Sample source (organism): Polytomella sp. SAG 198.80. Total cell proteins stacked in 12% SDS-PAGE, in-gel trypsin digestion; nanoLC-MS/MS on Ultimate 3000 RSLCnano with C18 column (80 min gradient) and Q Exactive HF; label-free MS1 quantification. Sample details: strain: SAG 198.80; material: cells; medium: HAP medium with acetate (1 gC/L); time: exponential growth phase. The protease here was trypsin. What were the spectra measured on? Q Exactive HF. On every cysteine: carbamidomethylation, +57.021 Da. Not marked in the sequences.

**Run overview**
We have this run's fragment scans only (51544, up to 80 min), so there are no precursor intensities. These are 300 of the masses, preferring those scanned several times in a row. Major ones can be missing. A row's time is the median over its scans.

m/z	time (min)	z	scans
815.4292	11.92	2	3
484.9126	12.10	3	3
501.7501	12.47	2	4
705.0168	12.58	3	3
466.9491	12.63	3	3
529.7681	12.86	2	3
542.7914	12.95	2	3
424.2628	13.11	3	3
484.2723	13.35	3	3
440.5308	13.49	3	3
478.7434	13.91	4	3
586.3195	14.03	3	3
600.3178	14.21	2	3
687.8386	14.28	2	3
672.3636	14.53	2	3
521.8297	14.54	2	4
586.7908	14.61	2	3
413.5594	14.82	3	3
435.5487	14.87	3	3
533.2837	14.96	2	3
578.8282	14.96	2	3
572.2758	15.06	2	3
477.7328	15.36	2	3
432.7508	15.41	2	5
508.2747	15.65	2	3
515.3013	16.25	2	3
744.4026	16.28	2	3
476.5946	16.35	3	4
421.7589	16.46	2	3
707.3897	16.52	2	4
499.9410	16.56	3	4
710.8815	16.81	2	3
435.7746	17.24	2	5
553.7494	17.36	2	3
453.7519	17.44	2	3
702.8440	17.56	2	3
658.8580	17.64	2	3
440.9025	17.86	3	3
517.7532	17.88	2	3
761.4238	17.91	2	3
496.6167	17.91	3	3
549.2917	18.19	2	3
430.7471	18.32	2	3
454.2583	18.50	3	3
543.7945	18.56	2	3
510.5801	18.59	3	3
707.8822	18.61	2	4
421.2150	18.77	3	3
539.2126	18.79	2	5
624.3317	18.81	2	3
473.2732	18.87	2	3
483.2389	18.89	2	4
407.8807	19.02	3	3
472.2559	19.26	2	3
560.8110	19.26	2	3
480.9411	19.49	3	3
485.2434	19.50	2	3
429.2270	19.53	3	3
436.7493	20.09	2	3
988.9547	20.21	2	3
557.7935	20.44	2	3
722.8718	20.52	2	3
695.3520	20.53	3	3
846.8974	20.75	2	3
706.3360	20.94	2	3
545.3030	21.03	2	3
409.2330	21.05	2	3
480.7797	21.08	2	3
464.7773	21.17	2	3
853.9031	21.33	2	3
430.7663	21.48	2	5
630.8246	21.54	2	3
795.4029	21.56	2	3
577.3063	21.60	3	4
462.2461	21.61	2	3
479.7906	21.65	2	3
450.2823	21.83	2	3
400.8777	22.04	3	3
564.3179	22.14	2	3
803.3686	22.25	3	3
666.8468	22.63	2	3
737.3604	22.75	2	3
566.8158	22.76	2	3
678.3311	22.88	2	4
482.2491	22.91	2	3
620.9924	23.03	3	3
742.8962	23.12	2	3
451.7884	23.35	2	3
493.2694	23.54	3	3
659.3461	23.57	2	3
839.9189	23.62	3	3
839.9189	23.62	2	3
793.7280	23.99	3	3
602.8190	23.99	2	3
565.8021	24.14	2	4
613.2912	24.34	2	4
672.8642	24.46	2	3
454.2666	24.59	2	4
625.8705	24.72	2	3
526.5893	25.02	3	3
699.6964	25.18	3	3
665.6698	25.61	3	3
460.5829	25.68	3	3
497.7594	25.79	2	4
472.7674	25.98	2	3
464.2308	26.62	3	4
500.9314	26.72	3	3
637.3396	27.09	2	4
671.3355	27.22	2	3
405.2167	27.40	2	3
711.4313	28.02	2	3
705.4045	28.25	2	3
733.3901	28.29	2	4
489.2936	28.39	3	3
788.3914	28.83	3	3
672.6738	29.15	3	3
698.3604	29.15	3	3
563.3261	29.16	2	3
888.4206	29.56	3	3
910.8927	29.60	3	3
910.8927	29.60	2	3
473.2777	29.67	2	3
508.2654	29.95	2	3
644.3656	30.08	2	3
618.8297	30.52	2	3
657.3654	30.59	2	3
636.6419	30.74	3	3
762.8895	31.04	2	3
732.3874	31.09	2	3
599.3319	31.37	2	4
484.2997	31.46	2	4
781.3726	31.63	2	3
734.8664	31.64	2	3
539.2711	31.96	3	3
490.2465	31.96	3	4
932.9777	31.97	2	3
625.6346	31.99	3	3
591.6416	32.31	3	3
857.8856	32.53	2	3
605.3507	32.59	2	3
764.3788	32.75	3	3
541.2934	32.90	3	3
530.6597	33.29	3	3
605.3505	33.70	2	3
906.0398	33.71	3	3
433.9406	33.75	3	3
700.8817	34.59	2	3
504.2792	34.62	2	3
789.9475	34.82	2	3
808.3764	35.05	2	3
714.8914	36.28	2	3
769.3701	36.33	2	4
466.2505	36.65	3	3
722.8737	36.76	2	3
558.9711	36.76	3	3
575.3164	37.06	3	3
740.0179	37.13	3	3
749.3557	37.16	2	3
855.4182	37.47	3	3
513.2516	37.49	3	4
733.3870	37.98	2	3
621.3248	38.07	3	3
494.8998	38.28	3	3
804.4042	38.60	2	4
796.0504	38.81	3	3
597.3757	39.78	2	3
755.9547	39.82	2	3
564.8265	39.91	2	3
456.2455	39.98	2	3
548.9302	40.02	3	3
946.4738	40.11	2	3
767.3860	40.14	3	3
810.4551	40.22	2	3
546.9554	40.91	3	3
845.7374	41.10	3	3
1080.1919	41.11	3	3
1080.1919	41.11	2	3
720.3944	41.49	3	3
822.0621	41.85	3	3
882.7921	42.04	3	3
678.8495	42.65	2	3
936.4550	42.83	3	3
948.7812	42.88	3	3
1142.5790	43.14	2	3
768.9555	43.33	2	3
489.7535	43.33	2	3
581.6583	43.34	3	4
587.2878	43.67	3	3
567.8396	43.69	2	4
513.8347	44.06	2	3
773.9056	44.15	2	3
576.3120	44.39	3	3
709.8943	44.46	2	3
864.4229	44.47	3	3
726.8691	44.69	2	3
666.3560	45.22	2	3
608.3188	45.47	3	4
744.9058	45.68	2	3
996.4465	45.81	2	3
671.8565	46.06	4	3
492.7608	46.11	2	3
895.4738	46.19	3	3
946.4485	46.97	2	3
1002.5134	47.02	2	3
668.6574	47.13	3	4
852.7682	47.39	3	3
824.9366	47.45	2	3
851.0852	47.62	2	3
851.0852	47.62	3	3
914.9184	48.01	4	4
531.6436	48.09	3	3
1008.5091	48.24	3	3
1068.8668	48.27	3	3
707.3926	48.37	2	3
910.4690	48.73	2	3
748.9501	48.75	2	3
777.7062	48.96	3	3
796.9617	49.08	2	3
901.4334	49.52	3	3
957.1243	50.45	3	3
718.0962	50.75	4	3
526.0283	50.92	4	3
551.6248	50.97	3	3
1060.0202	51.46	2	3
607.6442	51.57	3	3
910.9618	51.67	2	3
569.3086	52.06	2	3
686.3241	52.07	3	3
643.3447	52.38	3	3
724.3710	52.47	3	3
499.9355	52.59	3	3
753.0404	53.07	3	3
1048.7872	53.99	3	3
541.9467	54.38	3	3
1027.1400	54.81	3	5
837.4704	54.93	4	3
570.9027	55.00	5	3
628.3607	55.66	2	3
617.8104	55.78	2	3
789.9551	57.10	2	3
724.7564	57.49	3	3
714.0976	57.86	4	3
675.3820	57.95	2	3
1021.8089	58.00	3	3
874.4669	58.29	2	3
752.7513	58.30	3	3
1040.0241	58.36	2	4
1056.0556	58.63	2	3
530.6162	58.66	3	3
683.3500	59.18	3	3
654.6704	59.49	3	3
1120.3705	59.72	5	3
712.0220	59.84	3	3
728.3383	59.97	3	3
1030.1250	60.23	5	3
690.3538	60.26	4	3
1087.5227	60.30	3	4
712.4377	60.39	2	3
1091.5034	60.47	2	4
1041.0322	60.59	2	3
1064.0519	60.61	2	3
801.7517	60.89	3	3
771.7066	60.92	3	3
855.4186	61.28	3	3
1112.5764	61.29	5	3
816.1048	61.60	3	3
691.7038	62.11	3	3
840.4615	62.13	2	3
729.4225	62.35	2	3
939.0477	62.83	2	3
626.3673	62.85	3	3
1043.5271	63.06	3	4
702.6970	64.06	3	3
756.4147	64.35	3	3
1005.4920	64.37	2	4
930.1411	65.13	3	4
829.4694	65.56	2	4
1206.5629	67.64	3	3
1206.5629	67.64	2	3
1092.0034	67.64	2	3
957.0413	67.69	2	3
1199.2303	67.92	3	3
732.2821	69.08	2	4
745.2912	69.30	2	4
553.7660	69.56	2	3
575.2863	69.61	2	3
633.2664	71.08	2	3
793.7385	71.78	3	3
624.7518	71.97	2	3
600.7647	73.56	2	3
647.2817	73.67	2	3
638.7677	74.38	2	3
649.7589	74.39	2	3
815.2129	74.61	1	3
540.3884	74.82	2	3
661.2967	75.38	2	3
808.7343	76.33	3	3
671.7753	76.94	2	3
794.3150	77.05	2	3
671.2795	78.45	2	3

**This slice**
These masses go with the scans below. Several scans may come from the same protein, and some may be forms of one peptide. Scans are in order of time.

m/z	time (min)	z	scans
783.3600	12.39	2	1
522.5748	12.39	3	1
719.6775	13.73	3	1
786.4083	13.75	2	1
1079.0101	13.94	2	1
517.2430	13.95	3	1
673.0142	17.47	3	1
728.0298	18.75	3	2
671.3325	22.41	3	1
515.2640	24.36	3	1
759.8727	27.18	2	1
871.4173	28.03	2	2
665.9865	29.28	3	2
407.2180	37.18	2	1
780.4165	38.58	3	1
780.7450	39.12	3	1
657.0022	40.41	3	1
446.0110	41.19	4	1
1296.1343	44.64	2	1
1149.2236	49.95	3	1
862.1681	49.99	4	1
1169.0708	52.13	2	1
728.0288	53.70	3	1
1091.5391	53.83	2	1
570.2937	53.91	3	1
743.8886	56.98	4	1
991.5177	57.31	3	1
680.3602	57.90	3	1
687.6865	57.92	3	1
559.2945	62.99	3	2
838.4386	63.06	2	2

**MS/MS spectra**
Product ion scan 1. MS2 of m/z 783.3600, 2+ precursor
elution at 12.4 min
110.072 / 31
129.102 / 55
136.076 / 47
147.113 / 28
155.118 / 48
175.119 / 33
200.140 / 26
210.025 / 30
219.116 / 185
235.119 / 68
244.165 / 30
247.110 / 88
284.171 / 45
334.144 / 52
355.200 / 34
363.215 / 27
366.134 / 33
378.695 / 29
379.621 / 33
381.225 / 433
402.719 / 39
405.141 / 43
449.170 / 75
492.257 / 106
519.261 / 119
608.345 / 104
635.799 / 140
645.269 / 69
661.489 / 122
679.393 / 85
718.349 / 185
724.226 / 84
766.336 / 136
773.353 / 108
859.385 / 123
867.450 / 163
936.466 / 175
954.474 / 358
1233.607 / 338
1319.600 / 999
Match: M(+15.99)VSDYSGMAVQPHK (0.99)
Ion assignments: 1319.600 = y12 | 381.225 = y3 | 954.474 = y9 | 219.116 = a2 | 936.466 = y9-H2O | 867.450 = y8 | 492.257 = y4-NH3 | 608.345 = y5 | 247.110 = b2 | 679.393 = y6 | 449.170 = b4 | 235.119 = internal PH | 129.102 = y1-H2O | 334.144 = b3 | 136.076 = imm. Y | 284.171 = y2 | 110.072 = imm. H | 147.113 = y1 | 363.215 = y3-H2O

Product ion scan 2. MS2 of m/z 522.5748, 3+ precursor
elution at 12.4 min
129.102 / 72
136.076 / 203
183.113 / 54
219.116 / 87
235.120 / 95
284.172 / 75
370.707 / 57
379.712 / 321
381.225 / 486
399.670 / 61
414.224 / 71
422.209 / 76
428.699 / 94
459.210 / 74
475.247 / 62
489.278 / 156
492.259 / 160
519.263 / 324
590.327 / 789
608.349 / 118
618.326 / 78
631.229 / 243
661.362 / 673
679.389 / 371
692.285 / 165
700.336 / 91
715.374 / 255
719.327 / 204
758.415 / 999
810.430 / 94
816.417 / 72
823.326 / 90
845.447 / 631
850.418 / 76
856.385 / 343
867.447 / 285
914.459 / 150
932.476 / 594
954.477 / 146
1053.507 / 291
The same neutral mass as scan 1, at another charge and at about the same time. Recurring here: scan 1's y2, y3, y5, y6, y8 and y9.
Match: M(+15.99)VSDYSGMAVQPHK (0.99)
Ion assignments: 381.225 = y3 | 679.389 = y6 | 867.447 = y8 | 136.076 = imm. Y | 692.285 = b7-CH4SO | 492.259 = y4-NH3 | 954.477 = y9 | 608.349 = y5 | 810.430 = y7 | 823.326 = b8-CH4SO | 219.116 = a2 | 850.418 = y8-NH3 | 284.172 = y2 | 129.102 = y1-H2O | 183.113 = b2-CH4SO

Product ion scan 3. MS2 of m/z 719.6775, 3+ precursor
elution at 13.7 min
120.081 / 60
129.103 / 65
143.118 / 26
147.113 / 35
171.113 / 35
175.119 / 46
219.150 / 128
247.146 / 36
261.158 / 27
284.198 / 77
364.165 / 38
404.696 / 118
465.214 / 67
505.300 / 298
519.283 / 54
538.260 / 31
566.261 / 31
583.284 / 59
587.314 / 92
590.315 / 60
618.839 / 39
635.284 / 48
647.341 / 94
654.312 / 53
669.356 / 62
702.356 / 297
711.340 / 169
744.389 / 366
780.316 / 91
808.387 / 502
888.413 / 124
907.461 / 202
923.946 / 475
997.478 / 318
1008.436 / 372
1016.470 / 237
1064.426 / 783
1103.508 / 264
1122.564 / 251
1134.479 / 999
Match: VFDTTLRDGEQSPGATM(+15.99)TSK (0.90)
Ion assignments: 808.387 = y8 | 744.389 = y8-CH4SO | 711.340 = y7 | 219.150 = a2 | 404.696 = y8++ | 647.341 = y7-CH4SO | 129.103 = y1-H2O | 590.315 = y6-CH4SO | 120.081 = imm. F | 583.284 = y5 | 654.312 = y6 | 247.146 = b2 | 147.113 = y1

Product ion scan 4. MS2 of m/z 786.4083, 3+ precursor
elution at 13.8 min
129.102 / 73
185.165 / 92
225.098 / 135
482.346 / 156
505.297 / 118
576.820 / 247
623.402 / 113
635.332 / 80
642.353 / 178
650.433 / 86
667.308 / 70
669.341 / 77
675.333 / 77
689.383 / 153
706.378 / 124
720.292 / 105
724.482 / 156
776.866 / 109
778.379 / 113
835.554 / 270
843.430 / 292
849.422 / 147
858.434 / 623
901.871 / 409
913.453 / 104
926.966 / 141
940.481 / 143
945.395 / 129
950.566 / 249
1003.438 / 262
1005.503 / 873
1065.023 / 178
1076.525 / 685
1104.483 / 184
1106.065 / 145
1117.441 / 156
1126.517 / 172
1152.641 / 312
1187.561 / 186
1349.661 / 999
Match: VIIRPAGKDSDEAFSEHSTLGK (0.99)
Ion assignments: 1005.503 = y9 | 1076.525 = y10 | 858.434 = y8 | 1152.641 = b11 | 835.554 = b8 | 950.566 = b9 | 576.820 = b11++ | 1187.561 = y11-H2O | 642.353 = y6 | 482.346 = b4 | 849.422 = b16-H2O++ | 1106.065 = b21++ | 926.966 = b17++ | 225.098 = internal HS | 505.297 = y5 | 185.165 = a2 | 650.433 = b6 | 129.102 = y1-H2O

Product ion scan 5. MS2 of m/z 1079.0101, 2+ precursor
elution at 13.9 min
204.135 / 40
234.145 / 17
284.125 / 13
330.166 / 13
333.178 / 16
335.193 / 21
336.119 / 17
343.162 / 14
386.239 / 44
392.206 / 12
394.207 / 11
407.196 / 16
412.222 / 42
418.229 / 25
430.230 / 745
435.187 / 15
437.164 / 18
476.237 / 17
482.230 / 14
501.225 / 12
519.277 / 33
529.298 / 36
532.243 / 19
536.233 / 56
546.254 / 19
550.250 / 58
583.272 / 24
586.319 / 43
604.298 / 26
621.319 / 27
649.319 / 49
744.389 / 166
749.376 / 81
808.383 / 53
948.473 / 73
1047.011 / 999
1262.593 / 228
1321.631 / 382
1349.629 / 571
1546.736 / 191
Match: VFDTTLRDGEQSPGATM(+15.99)TSK (0.90)
Ion assignments: 1047.011 = parent-CH4SO++ | 1349.629 = b12 | 1321.631 = a12 | 1262.593 = b11 | 744.389 = y8-CH4SO | 948.473 = b8 | 808.383 = y8 | 519.277 = y5-CH4SO | 418.229 = y4-CH4SO | 583.272 = y5 | 335.193 = y3 | 546.254 = b5-H2O | 234.145 = y2 | 336.119 = internal M(+15.99)TS | 482.230 = y4

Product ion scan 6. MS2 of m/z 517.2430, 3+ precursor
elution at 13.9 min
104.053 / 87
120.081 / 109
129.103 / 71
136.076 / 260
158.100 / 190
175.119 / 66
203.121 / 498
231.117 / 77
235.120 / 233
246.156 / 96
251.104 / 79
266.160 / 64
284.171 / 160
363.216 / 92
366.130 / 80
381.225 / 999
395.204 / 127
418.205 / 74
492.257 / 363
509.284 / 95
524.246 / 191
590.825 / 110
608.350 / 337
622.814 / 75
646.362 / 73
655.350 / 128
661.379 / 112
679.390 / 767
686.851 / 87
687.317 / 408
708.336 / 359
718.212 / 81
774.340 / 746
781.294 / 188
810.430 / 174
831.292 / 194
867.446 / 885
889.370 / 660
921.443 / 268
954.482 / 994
Against scan 2, the neutral mass is about 16.00 Da lighter. Recurring here: scan 2's y2, y3, y5, y6, y7, y8 and y9.
Match: MVSDYSGMAVQPHK (0.99)
Ion assignments: 381.225 = y3 | 954.482 = y9 | 867.446 = y8 | 679.390 = y6 | 203.121 = a2 | 492.257 = y4-NH3 | 608.350 = y5 | 136.076 = imm. Y | 235.120 = internal PH | 810.430 = y7 | 284.171 = y2 | 509.284 = y4 | 363.216 = y3-H2O | 104.053 = imm. M | 366.130 = internal SDY | 251.104 = internal YS | 231.117 = b2 | 129.103 = y1-H2O | 266.160 = y2-H2O

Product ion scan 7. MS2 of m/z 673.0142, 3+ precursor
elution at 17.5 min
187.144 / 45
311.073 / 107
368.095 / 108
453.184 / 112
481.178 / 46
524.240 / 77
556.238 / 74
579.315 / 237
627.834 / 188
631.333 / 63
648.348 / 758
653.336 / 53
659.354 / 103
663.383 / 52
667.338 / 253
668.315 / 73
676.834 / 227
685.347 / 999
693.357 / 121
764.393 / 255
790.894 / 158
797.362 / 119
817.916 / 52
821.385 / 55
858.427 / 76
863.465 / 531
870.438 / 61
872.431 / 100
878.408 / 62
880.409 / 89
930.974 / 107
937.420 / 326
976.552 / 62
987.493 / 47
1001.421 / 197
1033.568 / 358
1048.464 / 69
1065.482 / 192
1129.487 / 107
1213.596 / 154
Match: RPEYIPNRIDDPNYVR (0.99)
Ion assignments: 685.347 = b11++ | 648.348 = y5 | 667.338 = parent-NH3+++ | 676.834 = b11-NH3++ | 627.834 = b10++ | 790.894 = b13++ | 930.974 = y15++ | 659.354 = b5 | 872.431 = b14++ | 878.408 = y7 | 870.438 = b7 | 817.916 = y13++

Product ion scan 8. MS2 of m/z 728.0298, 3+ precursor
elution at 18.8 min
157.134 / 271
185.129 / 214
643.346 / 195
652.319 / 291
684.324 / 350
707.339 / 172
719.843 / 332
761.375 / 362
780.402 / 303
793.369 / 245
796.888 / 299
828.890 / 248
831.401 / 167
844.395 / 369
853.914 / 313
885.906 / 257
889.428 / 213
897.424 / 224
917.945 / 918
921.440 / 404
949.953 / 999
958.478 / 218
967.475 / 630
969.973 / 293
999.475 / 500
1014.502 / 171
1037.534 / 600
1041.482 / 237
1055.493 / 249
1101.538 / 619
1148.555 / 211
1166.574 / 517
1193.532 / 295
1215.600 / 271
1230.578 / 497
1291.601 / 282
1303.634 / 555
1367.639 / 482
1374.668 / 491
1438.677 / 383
Match: AIVGANAFAHESGIHQDGM(+15.99)LK (0.99)
Ion assignments: 949.953 = y18++ | 917.945 = y18-CH4SO++ | 967.475 = y19-CH4SO++ | 1101.538 = y10 | 1037.534 = y10-CH4SO | 1303.634 = y12-CH4SO | 1166.574 = y11-CH4SO | 999.475 = y19++ | 1230.578 = y11 | 1374.668 = y13-CH4SO | 1367.639 = y12 | 921.440 = y17++ | 1438.677 = y13 | 844.395 = y7 | 761.375 = y14-CH4SO++ | 684.324 = y12++ | 719.843 = y13++ | 853.914 = y16-CH4SO++ | 780.402 = y7-CH4SO | 652.319 = y12-CH4SO++ | 157.134 = a2 | 885.906 = y16++ | 828.890 = y15++ | 793.369 = y14++ | 185.129 = b2 | 643.346 = y6-CH4SO | 707.339 = y6 | 1014.502 = y9

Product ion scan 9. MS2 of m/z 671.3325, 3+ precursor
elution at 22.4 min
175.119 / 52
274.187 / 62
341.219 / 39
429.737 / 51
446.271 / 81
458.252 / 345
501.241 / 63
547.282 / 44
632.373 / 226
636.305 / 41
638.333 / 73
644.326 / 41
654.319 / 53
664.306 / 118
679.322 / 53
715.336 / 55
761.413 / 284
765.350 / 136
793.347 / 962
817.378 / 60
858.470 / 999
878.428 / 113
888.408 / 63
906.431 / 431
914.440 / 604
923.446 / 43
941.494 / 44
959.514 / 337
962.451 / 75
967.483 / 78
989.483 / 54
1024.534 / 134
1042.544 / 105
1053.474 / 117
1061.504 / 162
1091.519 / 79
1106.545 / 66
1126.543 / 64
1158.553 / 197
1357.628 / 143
Match: NRETYEIM(+15.99)TPESVGLTR (0.99)
Ion assignments: 858.470 = y8 | 793.347 = b6 | 906.431 = b7 | 959.514 = y9 | 761.413 = y7 | 632.373 = y6 | 765.350 = a6 | 664.306 = b5 | 1053.474 = b8 | 446.271 = y4 | 1106.545 = y10 | 501.241 = b4 | 175.119 = y1 | 429.737 = y8++ | 941.494 = y9-H2O | 636.305 = a5

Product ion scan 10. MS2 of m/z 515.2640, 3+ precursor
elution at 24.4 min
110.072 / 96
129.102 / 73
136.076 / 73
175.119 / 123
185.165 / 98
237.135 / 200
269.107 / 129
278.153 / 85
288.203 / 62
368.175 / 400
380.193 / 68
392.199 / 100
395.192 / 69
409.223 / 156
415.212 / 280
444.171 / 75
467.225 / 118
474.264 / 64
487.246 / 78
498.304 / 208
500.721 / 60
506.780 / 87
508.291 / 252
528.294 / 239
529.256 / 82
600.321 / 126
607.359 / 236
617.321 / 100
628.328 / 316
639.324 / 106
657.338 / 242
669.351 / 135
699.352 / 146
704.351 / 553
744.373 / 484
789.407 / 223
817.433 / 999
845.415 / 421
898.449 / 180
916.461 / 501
Match: VHMFLATSEIHMK (0.99)
Ion assignments: 916.461 = y8 | 744.373 = y6 | 845.415 = y7 | 368.175 = b3 | 628.328 = b5 | 415.212 = y3 | 657.338 = y5 | 528.294 = y4 | 237.135 = b2 | 898.449 = y8-H2O | 269.107 = internal HM | 467.225 = internal SEIH | 639.324 = y5-H2O | 392.199 = internal MFL | 110.072 = imm. H | 278.153 = y2 | 529.256 = internal HMFL | 129.102 = y1-H2O | 380.193 = internal EIH

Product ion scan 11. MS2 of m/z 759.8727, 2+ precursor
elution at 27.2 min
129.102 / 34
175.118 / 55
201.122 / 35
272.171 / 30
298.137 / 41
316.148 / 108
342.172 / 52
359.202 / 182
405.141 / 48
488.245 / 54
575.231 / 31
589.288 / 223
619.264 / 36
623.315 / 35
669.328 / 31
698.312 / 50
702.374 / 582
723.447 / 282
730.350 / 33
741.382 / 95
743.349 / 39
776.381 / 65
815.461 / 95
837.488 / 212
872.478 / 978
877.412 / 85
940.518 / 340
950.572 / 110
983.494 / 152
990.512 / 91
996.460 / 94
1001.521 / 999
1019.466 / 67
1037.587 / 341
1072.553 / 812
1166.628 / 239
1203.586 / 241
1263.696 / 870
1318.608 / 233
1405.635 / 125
Match: LSDMAEGIITEPSR (0.99)
Ion assignments: 1001.521 = y9 | 872.478 = y8 | 1072.553 = y10 | 702.374 = y6 | 1203.586 = y11 | 1318.608 = y12 | 589.288 = y5 | 359.202 = y3 | 983.494 = y9-H2O | 1405.635 = y13 | 316.148 = b3 | 815.461 = y7 | 175.118 = y1 | 488.245 = y4 | 342.172 = y3-NH3 | 405.141 = internal SDMA | 298.137 = b3-H2O | 201.122 = b2

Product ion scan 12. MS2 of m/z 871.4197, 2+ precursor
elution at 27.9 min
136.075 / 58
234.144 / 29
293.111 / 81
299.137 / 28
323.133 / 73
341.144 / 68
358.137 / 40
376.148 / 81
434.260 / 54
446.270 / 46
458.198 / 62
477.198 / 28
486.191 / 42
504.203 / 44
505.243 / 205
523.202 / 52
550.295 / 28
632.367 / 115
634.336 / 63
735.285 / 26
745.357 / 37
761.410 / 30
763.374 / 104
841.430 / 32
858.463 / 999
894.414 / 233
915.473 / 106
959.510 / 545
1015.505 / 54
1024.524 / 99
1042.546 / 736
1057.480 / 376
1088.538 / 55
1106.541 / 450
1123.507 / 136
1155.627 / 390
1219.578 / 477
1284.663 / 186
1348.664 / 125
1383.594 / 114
Compared with scan 9, the neutral mass is about 270.15 Da lighter. Recurring here: scan 9's y4, y6, y7, y8, y9 and y10. Shifted by that mass: that scan's b6 to 523.202 (b4 here).
Match: ETYEIM(+15.99)TPESVGLTR (0.98)
Ion assignments: 858.463 = y8 | 1042.546 = y10-CH4SO | 959.510 = y9 | 1106.541 = y10 | 1155.627 = y11-CH4SO | 1284.663 = y12-CH4SO | 1348.664 = y12 | 632.367 = y6 | 376.148 = b3-H2O | 136.075 = imm. Y | 1088.538 = y10-H2O | 523.202 = b4 | 446.270 = y4 | 841.430 = y8-NH3 | 761.410 = y7

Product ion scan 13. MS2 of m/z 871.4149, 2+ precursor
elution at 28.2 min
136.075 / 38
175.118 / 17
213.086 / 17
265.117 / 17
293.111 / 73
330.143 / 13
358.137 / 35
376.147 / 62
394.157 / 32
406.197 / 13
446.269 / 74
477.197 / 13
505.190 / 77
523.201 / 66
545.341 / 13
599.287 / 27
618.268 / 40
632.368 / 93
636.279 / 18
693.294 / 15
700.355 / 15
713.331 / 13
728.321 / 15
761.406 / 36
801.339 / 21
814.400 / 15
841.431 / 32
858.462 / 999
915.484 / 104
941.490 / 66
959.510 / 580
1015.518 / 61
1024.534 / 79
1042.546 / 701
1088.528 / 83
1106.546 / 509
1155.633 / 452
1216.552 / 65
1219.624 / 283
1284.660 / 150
The same precursor as scan 12 and at about the same time. Recurring here: that scan's b4, y4, y6, y7, y8, y9 and y10.
Match: ETYEIM(+15.99)TPESVGLTR (0.99)
Ion assignments: 858.462 = y8 | 1042.546 = y10-CH4SO | 959.510 = y9 | 1106.546 = y10 | 1155.633 = y11-CH4SO | 1219.624 = y11 | 632.368 = y6 | 1088.528 = y10-H2O | 505.190 = b4-H2O | 446.269 = y4 | 293.111 = internal YE | 523.201 = b4 | 376.147 = b3-H2O | 618.268 = b5-H2O | 136.075 = imm. Y | 761.406 = y7 | 841.431 = y8-NH3 | 394.157 = b3 | 636.279 = b5 | 175.118 = y1 | 265.117 = internal TY | 213.086 = b2-H2O | 406.197 = internal YEI | 545.341 = y5

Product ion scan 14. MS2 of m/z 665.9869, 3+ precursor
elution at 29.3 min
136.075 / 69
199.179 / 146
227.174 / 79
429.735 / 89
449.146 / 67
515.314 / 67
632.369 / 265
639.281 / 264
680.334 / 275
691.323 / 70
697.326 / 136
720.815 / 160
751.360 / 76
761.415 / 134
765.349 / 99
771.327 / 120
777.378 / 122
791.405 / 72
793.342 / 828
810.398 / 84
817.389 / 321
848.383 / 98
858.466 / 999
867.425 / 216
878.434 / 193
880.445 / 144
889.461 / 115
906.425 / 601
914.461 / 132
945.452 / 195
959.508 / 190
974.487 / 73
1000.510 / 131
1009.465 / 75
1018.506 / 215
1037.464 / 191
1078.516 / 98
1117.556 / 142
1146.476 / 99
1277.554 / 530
Compared with scan 9, this peptide measures about 16.04 Da lighter. Shared peaks include scan 9's b6, b7, y6, y7, y8, y8++ and y9.
Match: NRETYEIMTPESVGLTR (0.90)
Ion assignments: 858.466 = y8 | 793.342 = b6 | 906.425 = b7 | 632.369 = y6 | 878.434 = a7 | 1037.464 = b8 | 959.508 = y9 | 761.415 = y7 | 765.349 = a6 | 429.735 = y8++ | 1009.465 = a8 | 136.075 = imm. Y

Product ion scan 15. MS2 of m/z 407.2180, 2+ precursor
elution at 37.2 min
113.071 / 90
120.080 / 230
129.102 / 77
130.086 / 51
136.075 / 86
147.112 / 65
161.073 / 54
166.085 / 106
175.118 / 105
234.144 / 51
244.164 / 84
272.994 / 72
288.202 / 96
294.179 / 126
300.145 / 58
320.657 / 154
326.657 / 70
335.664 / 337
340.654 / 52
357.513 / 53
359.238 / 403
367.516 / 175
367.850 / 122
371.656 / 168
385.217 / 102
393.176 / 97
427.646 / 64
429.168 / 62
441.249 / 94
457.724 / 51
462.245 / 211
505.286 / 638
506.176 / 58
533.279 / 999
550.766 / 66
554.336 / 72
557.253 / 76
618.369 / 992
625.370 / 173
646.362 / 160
Match: GMALFFK (0.90)
Ion assignments: 120.080 = imm. F | 625.370 = y5 | 294.179 = y2 | 441.249 = y3 | 129.102 = y1-H2O | 554.336 = y4 | 147.112 = y1 | 161.073 = a2 | 130.086 = y1-NH3

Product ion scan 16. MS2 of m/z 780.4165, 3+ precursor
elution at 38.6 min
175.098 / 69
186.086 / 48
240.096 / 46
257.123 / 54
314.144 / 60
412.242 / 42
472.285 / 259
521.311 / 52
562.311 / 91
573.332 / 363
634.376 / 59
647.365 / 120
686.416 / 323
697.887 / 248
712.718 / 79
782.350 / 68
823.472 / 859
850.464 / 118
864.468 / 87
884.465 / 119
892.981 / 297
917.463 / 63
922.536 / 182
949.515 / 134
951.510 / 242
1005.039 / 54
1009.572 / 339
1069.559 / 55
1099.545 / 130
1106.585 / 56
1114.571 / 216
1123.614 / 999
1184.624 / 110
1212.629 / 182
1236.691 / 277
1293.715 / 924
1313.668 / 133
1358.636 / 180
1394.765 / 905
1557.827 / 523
Match: GQQQLGGLYTGINSVHITPLSR (0.99)
Ion assignments: 1123.614 = y10 | 1293.715 = y12 | 1394.765 = y13 | 823.472 = y7 | 1557.827 = y14 | 573.332 = y5 | 1009.572 = y9 | 686.416 = y6 | 892.981 = y17++ | 1236.691 = y11 | 472.285 = y4 | 697.887 = y13++ | 922.536 = y8 | 949.515 = y18++ | 647.365 = y12++ | 884.465 = y17-NH3++ | 562.311 = y10++ | 864.468 = y16++ | 314.144 = b3 | 1106.585 = y10-NH3 | 1005.039 = y19-NH3++ | 257.123 = internal QQ | 186.086 = b2 | 412.242 = y7++
Probable second peptide in the scan: AMDEYTSEIFLGGK (2+, m/z 780.86): 850.464 = y8 | 951.510 = y9 | 1114.571 = y10 | 1358.636 = y12

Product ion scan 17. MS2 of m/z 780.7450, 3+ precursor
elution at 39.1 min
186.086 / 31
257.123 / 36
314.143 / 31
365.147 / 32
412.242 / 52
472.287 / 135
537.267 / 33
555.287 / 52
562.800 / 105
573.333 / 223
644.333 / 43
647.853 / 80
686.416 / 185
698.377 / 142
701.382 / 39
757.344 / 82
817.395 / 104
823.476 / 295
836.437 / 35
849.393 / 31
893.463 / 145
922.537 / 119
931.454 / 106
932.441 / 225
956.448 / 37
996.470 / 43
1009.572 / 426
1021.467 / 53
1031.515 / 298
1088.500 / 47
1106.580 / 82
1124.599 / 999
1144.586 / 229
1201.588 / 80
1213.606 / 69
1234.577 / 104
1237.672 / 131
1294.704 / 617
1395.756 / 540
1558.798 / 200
Relative to scan 16, this peptide measures about 0.99 Da heavier. Recurring here: scan 16's b3, y4, y5, y6, y7, y7++, y8 and y9. Shifted by that mass, divided by the ion's charge: scan 16's y10 to 1124.599, y10++ to 562.800, y11 to 1237.672, y12 to 1294.704, y12++ to 647.853.
Match: GQQQLGGLYTGIN(+0.98)SVHITPLSR (0.99)
Ion assignments: 1124.599 = y10 | 1294.704 = y12 | 1395.756 = y13 | 1009.572 = y9 | 1031.515 = b20-NH3++ | 823.476 = y7 | 573.333 = y5 | 1558.798 = y14 | 686.416 = y6 | 893.463 = y17++ | 698.377 = y13++ | 472.287 = y4 | 1237.672 = y11 | 922.537 = y8 | 562.800 = y10++ | 1106.580 = y10-H2O | 647.853 = y12++ | 412.242 = y7++ | 555.287 = b5 | 257.123 = internal QQ | 836.437 = y15++ | 537.267 = b5-H2O | 186.086 = b2 | 314.143 = b3

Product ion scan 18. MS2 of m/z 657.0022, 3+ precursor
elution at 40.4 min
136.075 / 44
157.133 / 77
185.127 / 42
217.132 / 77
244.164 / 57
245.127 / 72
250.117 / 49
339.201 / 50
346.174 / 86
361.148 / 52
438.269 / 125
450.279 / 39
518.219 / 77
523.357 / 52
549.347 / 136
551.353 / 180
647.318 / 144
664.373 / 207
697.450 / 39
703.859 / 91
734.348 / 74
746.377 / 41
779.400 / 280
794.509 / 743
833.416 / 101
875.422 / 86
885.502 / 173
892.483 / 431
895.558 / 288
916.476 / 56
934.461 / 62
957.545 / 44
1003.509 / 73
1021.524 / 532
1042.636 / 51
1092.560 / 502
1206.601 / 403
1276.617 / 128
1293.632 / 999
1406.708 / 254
Match: ALNYTLSNAELDDVFKR (0.99)
Ion assignments: 1293.632 = y11 | 1021.524 = y8 | 1092.560 = y9 | 892.483 = y7 | 1206.601 = y10 | 779.400 = y6 | 1406.708 = y12 | 664.373 = y5 | 647.318 = y11++ | 549.347 = y4 | 1276.617 = y11-NH3 | 703.859 = y12++ | 157.133 = a2 | 217.132 = y3-NH3++ | 1003.509 = y8-H2O | 136.075 = imm. Y | 185.127 = b2 | 450.279 = y3

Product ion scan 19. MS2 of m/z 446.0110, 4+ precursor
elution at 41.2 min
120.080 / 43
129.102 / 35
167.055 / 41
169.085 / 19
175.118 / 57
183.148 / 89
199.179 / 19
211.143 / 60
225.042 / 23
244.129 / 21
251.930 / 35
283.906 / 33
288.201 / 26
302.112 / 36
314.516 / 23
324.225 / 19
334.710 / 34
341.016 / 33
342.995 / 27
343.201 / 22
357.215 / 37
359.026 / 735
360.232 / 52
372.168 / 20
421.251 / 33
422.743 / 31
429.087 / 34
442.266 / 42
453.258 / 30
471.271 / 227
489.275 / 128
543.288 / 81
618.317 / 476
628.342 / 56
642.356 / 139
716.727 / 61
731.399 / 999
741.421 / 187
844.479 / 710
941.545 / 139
Match: VVKDWLVPLLEEGKR (0.99)
Ion assignments: 731.399 = y6 | 844.479 = y7 | 618.317 = y5 | 471.271 = y8++ | 741.421 = b6 | 941.545 = y8 | 489.275 = y4 | 183.148 = internal PL-CO | 543.288 = internal KDWL | 211.143 = internal PL | 175.118 = y1 | 628.342 = b5 | 360.232 = y3 | 442.266 = b4 | 302.112 = internal DW | 422.743 = y7++ | 314.516 = y8+++ | 244.129 = internal KD | 324.225 = internal PLL

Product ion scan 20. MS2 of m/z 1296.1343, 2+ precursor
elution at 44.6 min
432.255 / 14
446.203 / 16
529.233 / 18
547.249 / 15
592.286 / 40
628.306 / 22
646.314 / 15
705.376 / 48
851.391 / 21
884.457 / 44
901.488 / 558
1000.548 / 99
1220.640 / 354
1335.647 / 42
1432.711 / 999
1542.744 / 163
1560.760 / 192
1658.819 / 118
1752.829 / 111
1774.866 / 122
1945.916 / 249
Match: NIAM(+15.99)TVGNDVQPDGYVPVICGLSR (0.99)
Ion assignments: 1432.711 = y13 | 901.488 = y8 | 1220.640 = y11 | 1945.916 = y18 | 1560.760 = y14 | 1542.744 = y14-H2O | 1774.866 = y16 | 1000.548 = y9 | 705.376 = y6 | 884.457 = y8-NH3 | 1335.647 = y12 | 592.286 = y5 | 628.306 = b6-H2O | 529.233 = b5-H2O | 446.203 = b4 | 547.249 = b5 | 646.314 = b6 | 432.255 = y4

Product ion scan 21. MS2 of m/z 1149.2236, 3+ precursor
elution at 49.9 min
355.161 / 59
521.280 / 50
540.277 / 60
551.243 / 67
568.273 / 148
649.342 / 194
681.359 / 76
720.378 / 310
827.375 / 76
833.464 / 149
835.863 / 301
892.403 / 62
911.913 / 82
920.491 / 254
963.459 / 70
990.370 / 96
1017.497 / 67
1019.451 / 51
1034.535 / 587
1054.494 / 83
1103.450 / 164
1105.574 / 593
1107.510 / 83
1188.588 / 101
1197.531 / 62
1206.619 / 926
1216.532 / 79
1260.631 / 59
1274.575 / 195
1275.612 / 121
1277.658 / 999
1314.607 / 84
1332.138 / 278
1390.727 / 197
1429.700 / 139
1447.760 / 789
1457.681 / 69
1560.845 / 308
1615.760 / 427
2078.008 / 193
Match: NTPGAENVIFSTHCQNDLGLATANSLAGAFAGAR (0.90)
Ion assignments: 1277.658 = y14 | 1206.619 = y13 | 1447.760 = y16 | 1105.574 = y12 | 1034.535 = y11 | 1615.760 = y32++ | 720.378 = y8 | 1560.845 = y17 | 1332.138 = y26++ | 920.491 = y10 | 1390.727 = y15 | 649.342 = y7 | 2078.008 = y21 | 833.464 = y9 | 568.273 = internal PGAENV | 1429.700 = y28-H2O++ | 1275.612 = y25++ | 1017.497 = y11-NH3 | 355.161 = internal PGAE | 1260.631 = y14-NH3 | 1019.451 = b19-H2O++ | 521.280 = y5

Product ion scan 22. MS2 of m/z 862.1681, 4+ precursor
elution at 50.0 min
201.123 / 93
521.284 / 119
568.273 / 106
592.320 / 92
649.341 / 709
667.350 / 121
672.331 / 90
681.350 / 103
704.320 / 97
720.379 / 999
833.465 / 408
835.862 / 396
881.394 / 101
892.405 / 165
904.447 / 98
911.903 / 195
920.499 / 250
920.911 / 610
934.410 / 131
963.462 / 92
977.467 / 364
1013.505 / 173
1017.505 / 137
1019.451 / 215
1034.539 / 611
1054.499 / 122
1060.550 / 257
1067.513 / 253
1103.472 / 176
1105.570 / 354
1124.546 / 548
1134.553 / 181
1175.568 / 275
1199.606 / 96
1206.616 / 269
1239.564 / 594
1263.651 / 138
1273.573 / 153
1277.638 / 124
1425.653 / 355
The same neutral mass as scan 21, at another charge and at about the same time. The peaks in common include that scan's y5, y7, y8, y9, y10, y11, y12 and y13.
Match: NTPGAENVIFSTHCQNDLGLATANSLAGAFAGAR (0.90)
Ion assignments: 720.379 = y8 | 649.341 = y7 | 1034.539 = y11 | 833.465 = y9 | 1105.570 = y12 | 1206.616 = y13 | 920.499 = y10 | 1019.451 = b19-H2O++ | 1017.505 = y11-NH3 | 934.410 = b17-H2O++ | 521.284 = y5 | 568.273 = internal PGAENV | 201.123 = internal SL | 592.320 = y6

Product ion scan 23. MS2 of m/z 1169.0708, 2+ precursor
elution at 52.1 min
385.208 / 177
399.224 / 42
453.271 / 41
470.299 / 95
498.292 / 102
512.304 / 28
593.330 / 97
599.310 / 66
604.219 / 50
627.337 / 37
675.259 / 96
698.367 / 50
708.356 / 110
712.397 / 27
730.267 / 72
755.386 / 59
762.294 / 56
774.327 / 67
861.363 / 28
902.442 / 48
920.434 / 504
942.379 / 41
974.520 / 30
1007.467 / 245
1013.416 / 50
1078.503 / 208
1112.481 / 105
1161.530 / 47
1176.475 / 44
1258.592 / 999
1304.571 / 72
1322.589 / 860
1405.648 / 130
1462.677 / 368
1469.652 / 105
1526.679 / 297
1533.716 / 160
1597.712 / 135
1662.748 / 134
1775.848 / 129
Match: LGVDIIEAGFPM(+15.99)ASPDDFEAVK (0.99)
Ion assignments: 1258.592 = y12-CH4SO | 1322.589 = y12 | 920.434 = y8 | 1462.677 = y14-CH4SO | 1526.679 = y14 | 1007.467 = y9 | 1078.503 = y10 | 385.208 = b4 | 1533.716 = y15-CH4SO | 1597.712 = y15 | 1775.848 = y17-CH4SO | 708.356 = y6 | 1469.652 = y13 | 498.292 = b5 | 593.330 = y5 | 675.259 = internal PDDFEA | 470.299 = a5 | 1304.571 = y12-H2O | 604.219 = internal PDDFE

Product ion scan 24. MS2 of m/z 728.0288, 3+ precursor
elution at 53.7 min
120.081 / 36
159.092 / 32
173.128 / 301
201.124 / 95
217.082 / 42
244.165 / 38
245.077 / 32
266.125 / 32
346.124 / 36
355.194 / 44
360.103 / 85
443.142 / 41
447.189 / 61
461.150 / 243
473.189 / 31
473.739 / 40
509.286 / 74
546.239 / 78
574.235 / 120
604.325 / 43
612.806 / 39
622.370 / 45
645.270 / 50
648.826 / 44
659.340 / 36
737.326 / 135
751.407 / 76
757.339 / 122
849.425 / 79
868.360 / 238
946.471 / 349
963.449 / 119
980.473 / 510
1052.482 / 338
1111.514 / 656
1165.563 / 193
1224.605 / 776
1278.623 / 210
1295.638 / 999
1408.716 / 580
Match: SITDEDILALMNDELHQPK (0.99)
Ion assignments: 1295.638 = y11 | 1224.605 = y10 | 1111.514 = y9 | 1408.716 = y12 | 980.473 = y8 | 173.128 = a2 | 461.150 = internal TDED | 1278.623 = y11-NH3 | 963.449 = y8-NH3 | 201.124 = b2 | 360.103 = internal DED | 546.239 = b5 | 751.407 = y6 | 509.286 = y4 | 622.370 = y5 | 355.194 = y3-NH3 | 217.082 = internal TD | 612.806 = y10++ | 244.165 = y2 | 346.124 = internal TDE | 245.077 = internal DE | 266.125 = internal HQ | 473.189 = internal DEDI

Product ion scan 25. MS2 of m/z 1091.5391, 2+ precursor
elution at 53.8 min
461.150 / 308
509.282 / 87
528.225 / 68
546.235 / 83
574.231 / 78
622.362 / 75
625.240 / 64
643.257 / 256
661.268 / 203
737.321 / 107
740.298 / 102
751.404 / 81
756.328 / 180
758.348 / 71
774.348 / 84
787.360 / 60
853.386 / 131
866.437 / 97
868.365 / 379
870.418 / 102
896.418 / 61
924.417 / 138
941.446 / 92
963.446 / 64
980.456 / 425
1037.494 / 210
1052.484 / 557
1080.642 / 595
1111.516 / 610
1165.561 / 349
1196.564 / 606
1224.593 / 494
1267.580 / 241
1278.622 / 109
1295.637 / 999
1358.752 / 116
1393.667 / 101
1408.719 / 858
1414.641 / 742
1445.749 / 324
Same neutral mass as scan 24, at another charge and at about the same time. The peaks in common include that scan's b5, y4, y5, y6, y9, y10, y11 and y12.
Match: SITDEDILALMNDELHQPK (0.99)
Ion assignments: 1295.637 = y11 | 1408.719 = y12 | 1414.641 = b13-NH3 | 1111.516 = y9 | 1224.593 = y10 | 461.150 = internal TDED | 643.257 = b6-H2O | 661.268 = b6 | 756.328 = b7-H2O | 1278.622 = y11-NH3 | 866.437 = y7 | 509.282 = y4 | 774.348 = b7 | 546.235 = b5 | 751.404 = y6 | 622.362 = y5 | 528.225 = b5-H2O | 963.446 = y8-NH3

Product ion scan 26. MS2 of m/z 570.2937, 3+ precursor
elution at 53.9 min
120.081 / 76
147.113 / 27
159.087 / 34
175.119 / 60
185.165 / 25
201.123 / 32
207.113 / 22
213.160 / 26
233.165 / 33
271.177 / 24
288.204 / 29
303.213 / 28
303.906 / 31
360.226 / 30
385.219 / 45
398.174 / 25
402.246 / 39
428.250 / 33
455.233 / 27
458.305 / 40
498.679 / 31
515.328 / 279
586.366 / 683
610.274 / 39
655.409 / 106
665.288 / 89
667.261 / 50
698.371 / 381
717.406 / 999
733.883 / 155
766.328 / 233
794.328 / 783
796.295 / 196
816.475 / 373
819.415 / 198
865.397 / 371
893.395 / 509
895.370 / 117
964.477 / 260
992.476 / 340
Match: AGNASLEEVVMAINLR and a sodium ion in place of a proton (+21.982 Da), position not fixed by the fragments (0.90)
Ion assignments: 717.406 = y6 | 794.328 = b8 | 586.366 = y5 | 893.395 = b9 | 698.371 = y12++ | 816.475 = y7 | 865.397 = a9 | 992.476 = b10 | 515.328 = y4 | 766.328 = a8 | 819.415 = y15++ | 733.883 = y13++ | 665.288 = b7 | 175.119 = y1 | 385.219 = y3-NH3 | 402.246 = y3 | 201.123 = internal SL | 288.204 = y2 | 271.177 = y2-NH3

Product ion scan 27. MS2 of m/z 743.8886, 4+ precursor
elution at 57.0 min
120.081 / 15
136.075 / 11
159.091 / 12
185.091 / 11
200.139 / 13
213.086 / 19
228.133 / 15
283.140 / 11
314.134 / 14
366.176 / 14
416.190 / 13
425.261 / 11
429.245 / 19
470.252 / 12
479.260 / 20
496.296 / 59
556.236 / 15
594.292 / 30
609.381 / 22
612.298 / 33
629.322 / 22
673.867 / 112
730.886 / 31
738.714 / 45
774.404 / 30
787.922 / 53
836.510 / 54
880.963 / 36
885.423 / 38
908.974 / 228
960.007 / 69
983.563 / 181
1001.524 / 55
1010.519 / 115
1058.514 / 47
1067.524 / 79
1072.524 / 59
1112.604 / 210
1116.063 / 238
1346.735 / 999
Match: AGATTLNIPDTTGWNLPHEFGGLIAHLR (0.90)
Ion assignments: 1346.735 = y12 | 1116.063 = y20++ | 908.974 = y16++ | 1112.604 = y10 | 983.563 = y9 | 673.867 = y12++ | 1067.524 = y19++ | 496.296 = y4 | 1001.524 = y18-NH3++ | 836.510 = y8 | 1058.514 = y19-H2O++ | 612.298 = b7-NH3 | 609.381 = y5 | 629.322 = b7 | 213.086 = internal PD | 228.133 = internal LN | 120.081 = imm. F | 314.134 = internal PDT | 200.139 = internal LN-CO | 159.091 = imm. W | 283.140 = b4-H2O | 425.261 = y3 | 185.091 = internal PD-CO

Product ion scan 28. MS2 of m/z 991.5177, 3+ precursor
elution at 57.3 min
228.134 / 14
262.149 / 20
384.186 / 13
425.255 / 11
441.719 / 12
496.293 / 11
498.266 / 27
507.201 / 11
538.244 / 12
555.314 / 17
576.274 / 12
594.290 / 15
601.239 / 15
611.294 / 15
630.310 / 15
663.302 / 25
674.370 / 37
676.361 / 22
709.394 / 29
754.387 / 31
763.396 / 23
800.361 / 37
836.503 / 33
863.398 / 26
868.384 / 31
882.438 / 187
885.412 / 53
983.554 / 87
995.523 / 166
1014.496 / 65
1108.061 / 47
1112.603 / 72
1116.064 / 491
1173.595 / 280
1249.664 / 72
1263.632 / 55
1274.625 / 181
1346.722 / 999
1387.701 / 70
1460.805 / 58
Same neutral mass as scan 27, at another charge and at about the same time. Recurring here: scan 27's y3, y4, y8, y9, y10, y12 and y20++.
Match: AGATTLNIPDTTGWNLPHEFGGLIAHLR (0.90)
Ion assignments: 1346.722 = y12 | 1116.064 = y20++ | 1274.625 = b25++ | 983.554 = y9 | 1249.664 = y11 | 1112.603 = y10 | 836.503 = y8 | 384.186 = b5-H2O | 496.293 = y4 | 425.255 = y3

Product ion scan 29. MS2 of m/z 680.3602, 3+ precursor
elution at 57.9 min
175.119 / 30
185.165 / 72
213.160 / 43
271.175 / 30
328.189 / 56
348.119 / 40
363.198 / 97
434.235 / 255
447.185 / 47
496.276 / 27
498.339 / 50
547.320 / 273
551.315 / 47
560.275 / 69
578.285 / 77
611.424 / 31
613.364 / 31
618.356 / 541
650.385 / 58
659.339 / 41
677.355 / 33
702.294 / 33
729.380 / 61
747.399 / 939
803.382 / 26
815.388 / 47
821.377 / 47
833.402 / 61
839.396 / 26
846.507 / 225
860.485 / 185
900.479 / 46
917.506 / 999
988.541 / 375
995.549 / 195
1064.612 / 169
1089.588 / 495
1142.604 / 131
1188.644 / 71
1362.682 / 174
Match: LVDYSVSSVTAGIEALASTR (0.99)
Ion assignments: 917.506 = y9 | 747.399 = y7 | 618.356 = y6 | 1089.588 = y11 | 988.541 = y10 | 547.320 = y5 | 434.235 = y4 | 860.485 = y8 | 363.198 = y3 | 578.285 = b5 | 185.165 = a2 | 560.275 = b5-H2O | 833.402 = b8-H2O | 328.189 = b3 | 900.479 = y9-NH3 | 213.160 = b2 | 659.339 = b6-H2O | 677.355 = b6 | 175.119 = y1

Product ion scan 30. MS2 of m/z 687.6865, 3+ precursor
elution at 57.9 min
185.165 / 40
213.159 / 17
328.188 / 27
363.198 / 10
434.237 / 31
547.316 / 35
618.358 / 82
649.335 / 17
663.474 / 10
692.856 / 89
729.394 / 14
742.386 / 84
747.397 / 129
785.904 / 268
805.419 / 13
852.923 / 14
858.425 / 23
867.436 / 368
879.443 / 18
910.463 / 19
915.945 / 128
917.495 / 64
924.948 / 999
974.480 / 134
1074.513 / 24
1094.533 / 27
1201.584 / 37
Match: unknown

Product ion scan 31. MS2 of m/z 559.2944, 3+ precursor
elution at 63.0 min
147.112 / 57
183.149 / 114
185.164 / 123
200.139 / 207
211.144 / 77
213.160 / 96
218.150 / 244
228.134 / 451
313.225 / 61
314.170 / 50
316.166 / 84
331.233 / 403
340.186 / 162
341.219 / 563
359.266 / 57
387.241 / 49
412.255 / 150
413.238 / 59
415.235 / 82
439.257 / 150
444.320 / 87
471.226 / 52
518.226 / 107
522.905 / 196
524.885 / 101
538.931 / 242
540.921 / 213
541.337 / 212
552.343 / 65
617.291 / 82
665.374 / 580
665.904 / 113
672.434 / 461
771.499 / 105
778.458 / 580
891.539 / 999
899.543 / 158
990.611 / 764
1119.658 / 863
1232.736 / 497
Match: SDPAFVCQVLAEVIK (0.90)
Ion assignments: 672.434 = y6 | 541.337 = y5-H2O | 899.543 = y8 | 518.226 = b5 | 771.499 = y7 | 617.291 = b6 | 147.112 = y1 | 359.266 = y3

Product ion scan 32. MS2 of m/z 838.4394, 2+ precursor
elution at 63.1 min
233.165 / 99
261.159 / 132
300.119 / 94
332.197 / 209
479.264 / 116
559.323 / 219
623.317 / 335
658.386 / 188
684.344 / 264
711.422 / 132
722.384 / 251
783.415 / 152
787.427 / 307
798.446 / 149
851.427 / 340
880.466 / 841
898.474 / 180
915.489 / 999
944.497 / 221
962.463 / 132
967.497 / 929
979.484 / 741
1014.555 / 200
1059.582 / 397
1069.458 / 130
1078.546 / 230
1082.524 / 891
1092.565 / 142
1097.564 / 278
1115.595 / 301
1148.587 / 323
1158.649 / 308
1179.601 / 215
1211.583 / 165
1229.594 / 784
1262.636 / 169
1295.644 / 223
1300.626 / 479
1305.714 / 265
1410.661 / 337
Match: SDPAFVCQVLAEVIK (0.90)
Ion assignments: 1059.582 = y9 | 1158.649 = y10 | 1305.714 = y11 | 300.119 = b3
Probable second peptide in the scan: LFAFIGDGSFQM(+15.99)TVQEVSTM(+15.99)LR (3+, m/z 837.07): 261.159 = b2 | 332.197 = b3 | 479.264 = b4 | 623.317 = y5 | 722.384 = y6 | 851.427 = y7 | 979.484 = y8 | 1179.601 = y10

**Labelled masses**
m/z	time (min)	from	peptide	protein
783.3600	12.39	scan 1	M(+15.99)VSDYSGMAVQPHK	2-isopropylmalate synthase (A0A7S0VD69)
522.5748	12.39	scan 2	M(+15.99)VSDYSGMAVQPHK	2-isopropylmalate synthase (A0A7S0VD69)
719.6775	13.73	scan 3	VFDTTLRDGEQSPGATM(+15.99)TSK	2-isopropylmalate synthase (A0A7S0VD69)
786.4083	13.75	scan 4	VIIRPAGKDSDEAFSEHSTLGK	2-isopropylmalate synthase (A0A7S0VD69)
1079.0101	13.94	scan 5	VFDTTLRDGEQSPGATM(+15.99)TSK	2-isopropylmalate synthase (A0A7S0VD69)
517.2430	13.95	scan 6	MVSDYSGMAVQPHK	2-isopropylmalate synthase (A0A7S0VD69)
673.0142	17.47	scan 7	RPEYIPNRIDDPNYVR	2-isopropylmalate synthase (A0A7S0VD69)
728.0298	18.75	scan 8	AIVGANAFAHESGIHQDGM(+15.99)LK	2-isopropylmalate synthase (A0A7S0VD69)
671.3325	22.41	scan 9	NRETYEIM(+15.99)TPESVGLTR	2-isopropylmalate synthase (A0A7S0VD69)
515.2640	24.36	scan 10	VHMFLATSEIHMK	2-isopropylmalate synthase (A0A7S0VD69)
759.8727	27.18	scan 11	LSDMAEGIITEPSR	FACT complex subunit (A0A7S0VKR2)
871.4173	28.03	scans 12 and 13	ETYEIM(+15.99)TPESVGLTR	2-isopropylmalate synthase (A0A7S0VD69)
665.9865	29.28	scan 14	NRETYEIMTPESVGLTR	2-isopropylmalate synthase (A0A7S0VD69)
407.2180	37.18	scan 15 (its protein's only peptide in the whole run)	GMALFFK	Alpha-type protein kinase domain-containing protein (A0A7S0YG60) (rests on one peptide)
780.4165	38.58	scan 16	GQQQLGGLYTGINSVHITPLSR	2-isopropylmalate synthase (A0A7S0VD69)
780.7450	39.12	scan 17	GQQQLGGLYTGIN(+0.98)SVHITPLSR	2-isopropylmalate synthase (A0A7S0VD69)
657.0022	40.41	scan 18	ALNYTLSNAELDDVFKR	2-isopropylmalate synthase (A0A7S0VD69)
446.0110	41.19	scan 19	VVKDWLVPLLEEGKR	FACT complex subunit (A0A7S0VKR2)
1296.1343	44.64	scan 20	NIAM(+15.99)TVGNDVQPDGYVPVICGLSR	2-isopropylmalate synthase (A0A7S0VD69)
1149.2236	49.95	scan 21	NTPGAENVIFSTHCQNDLGLATANSLAGAFAGAR	2-isopropylmalate synthase (A0A7S0VD69)
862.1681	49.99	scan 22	NTPGAENVIFSTHCQNDLGLATANSLAGAFAGAR	2-isopropylmalate synthase (A0A7S0VD69)
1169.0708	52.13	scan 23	LGVDIIEAGFPM(+15.99)ASPDDFEAVK	2-isopropylmalate synthase (A0A7S0VD69)
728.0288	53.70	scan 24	SITDEDILALMNDELHQPK	2-isopropylmalate synthase (A0A7S0VD69)
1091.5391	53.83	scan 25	SITDEDILALMNDELHQPK	2-isopropylmalate synthase (A0A7S0VD69)
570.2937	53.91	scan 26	AGNASLEEVVMAINLR plus a sodium ion in place of a proton (+21.982 Da), site not determined	2-isopropylmalate synthase (A0A7S0VD69)
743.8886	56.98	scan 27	AGATTLNIPDTTGWNLPHEFGGLIAHLR	2-isopropylmalate synthase (A0A7S0VD69)
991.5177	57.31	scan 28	AGATTLNIPDTTGWNLPHEFGGLIAHLR	2-isopropylmalate synthase (A0A7S0VD69)
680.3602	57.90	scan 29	LVDYSVSSVTAGIEALASTR	2-isopropylmalate synthase (A0A7S0VD69)
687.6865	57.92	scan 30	no label	-
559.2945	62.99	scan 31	SDPAFVCQVLAEVIK	2-isopropylmalate synthase (A0A7S0VD69)
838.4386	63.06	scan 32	SDPAFVCQVLAEVIK	2-isopropylmalate synthase (A0A7S0VD69)

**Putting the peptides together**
- Scans 1, 2, 3, 4, 5, 6, 7, 8, 9, 10, 12, 13, 14, 16, 17, 18, 20, 21, 22, 23, 24, 25, 26, 27, 28, 29, 31 and 32: 18 peptides of 2-isopropylmalate synthase (PPAR00522_LOCUS18002, A0A7S0VD69, Polytomella parva). These scans cover residues 44-79, 91-136, 157-169, 208-250, 252-285, 298-387, 411-427, 437-455 and 514-555 of its 606 residues.
- Scans 11 and 19: 2 peptides of FACT complex subunit (PPAR00522_LOCUS21503, A0A7S0VKR2, Polytomella parva). These scans cover residues 196-210 and 216-229 of its 473 residues.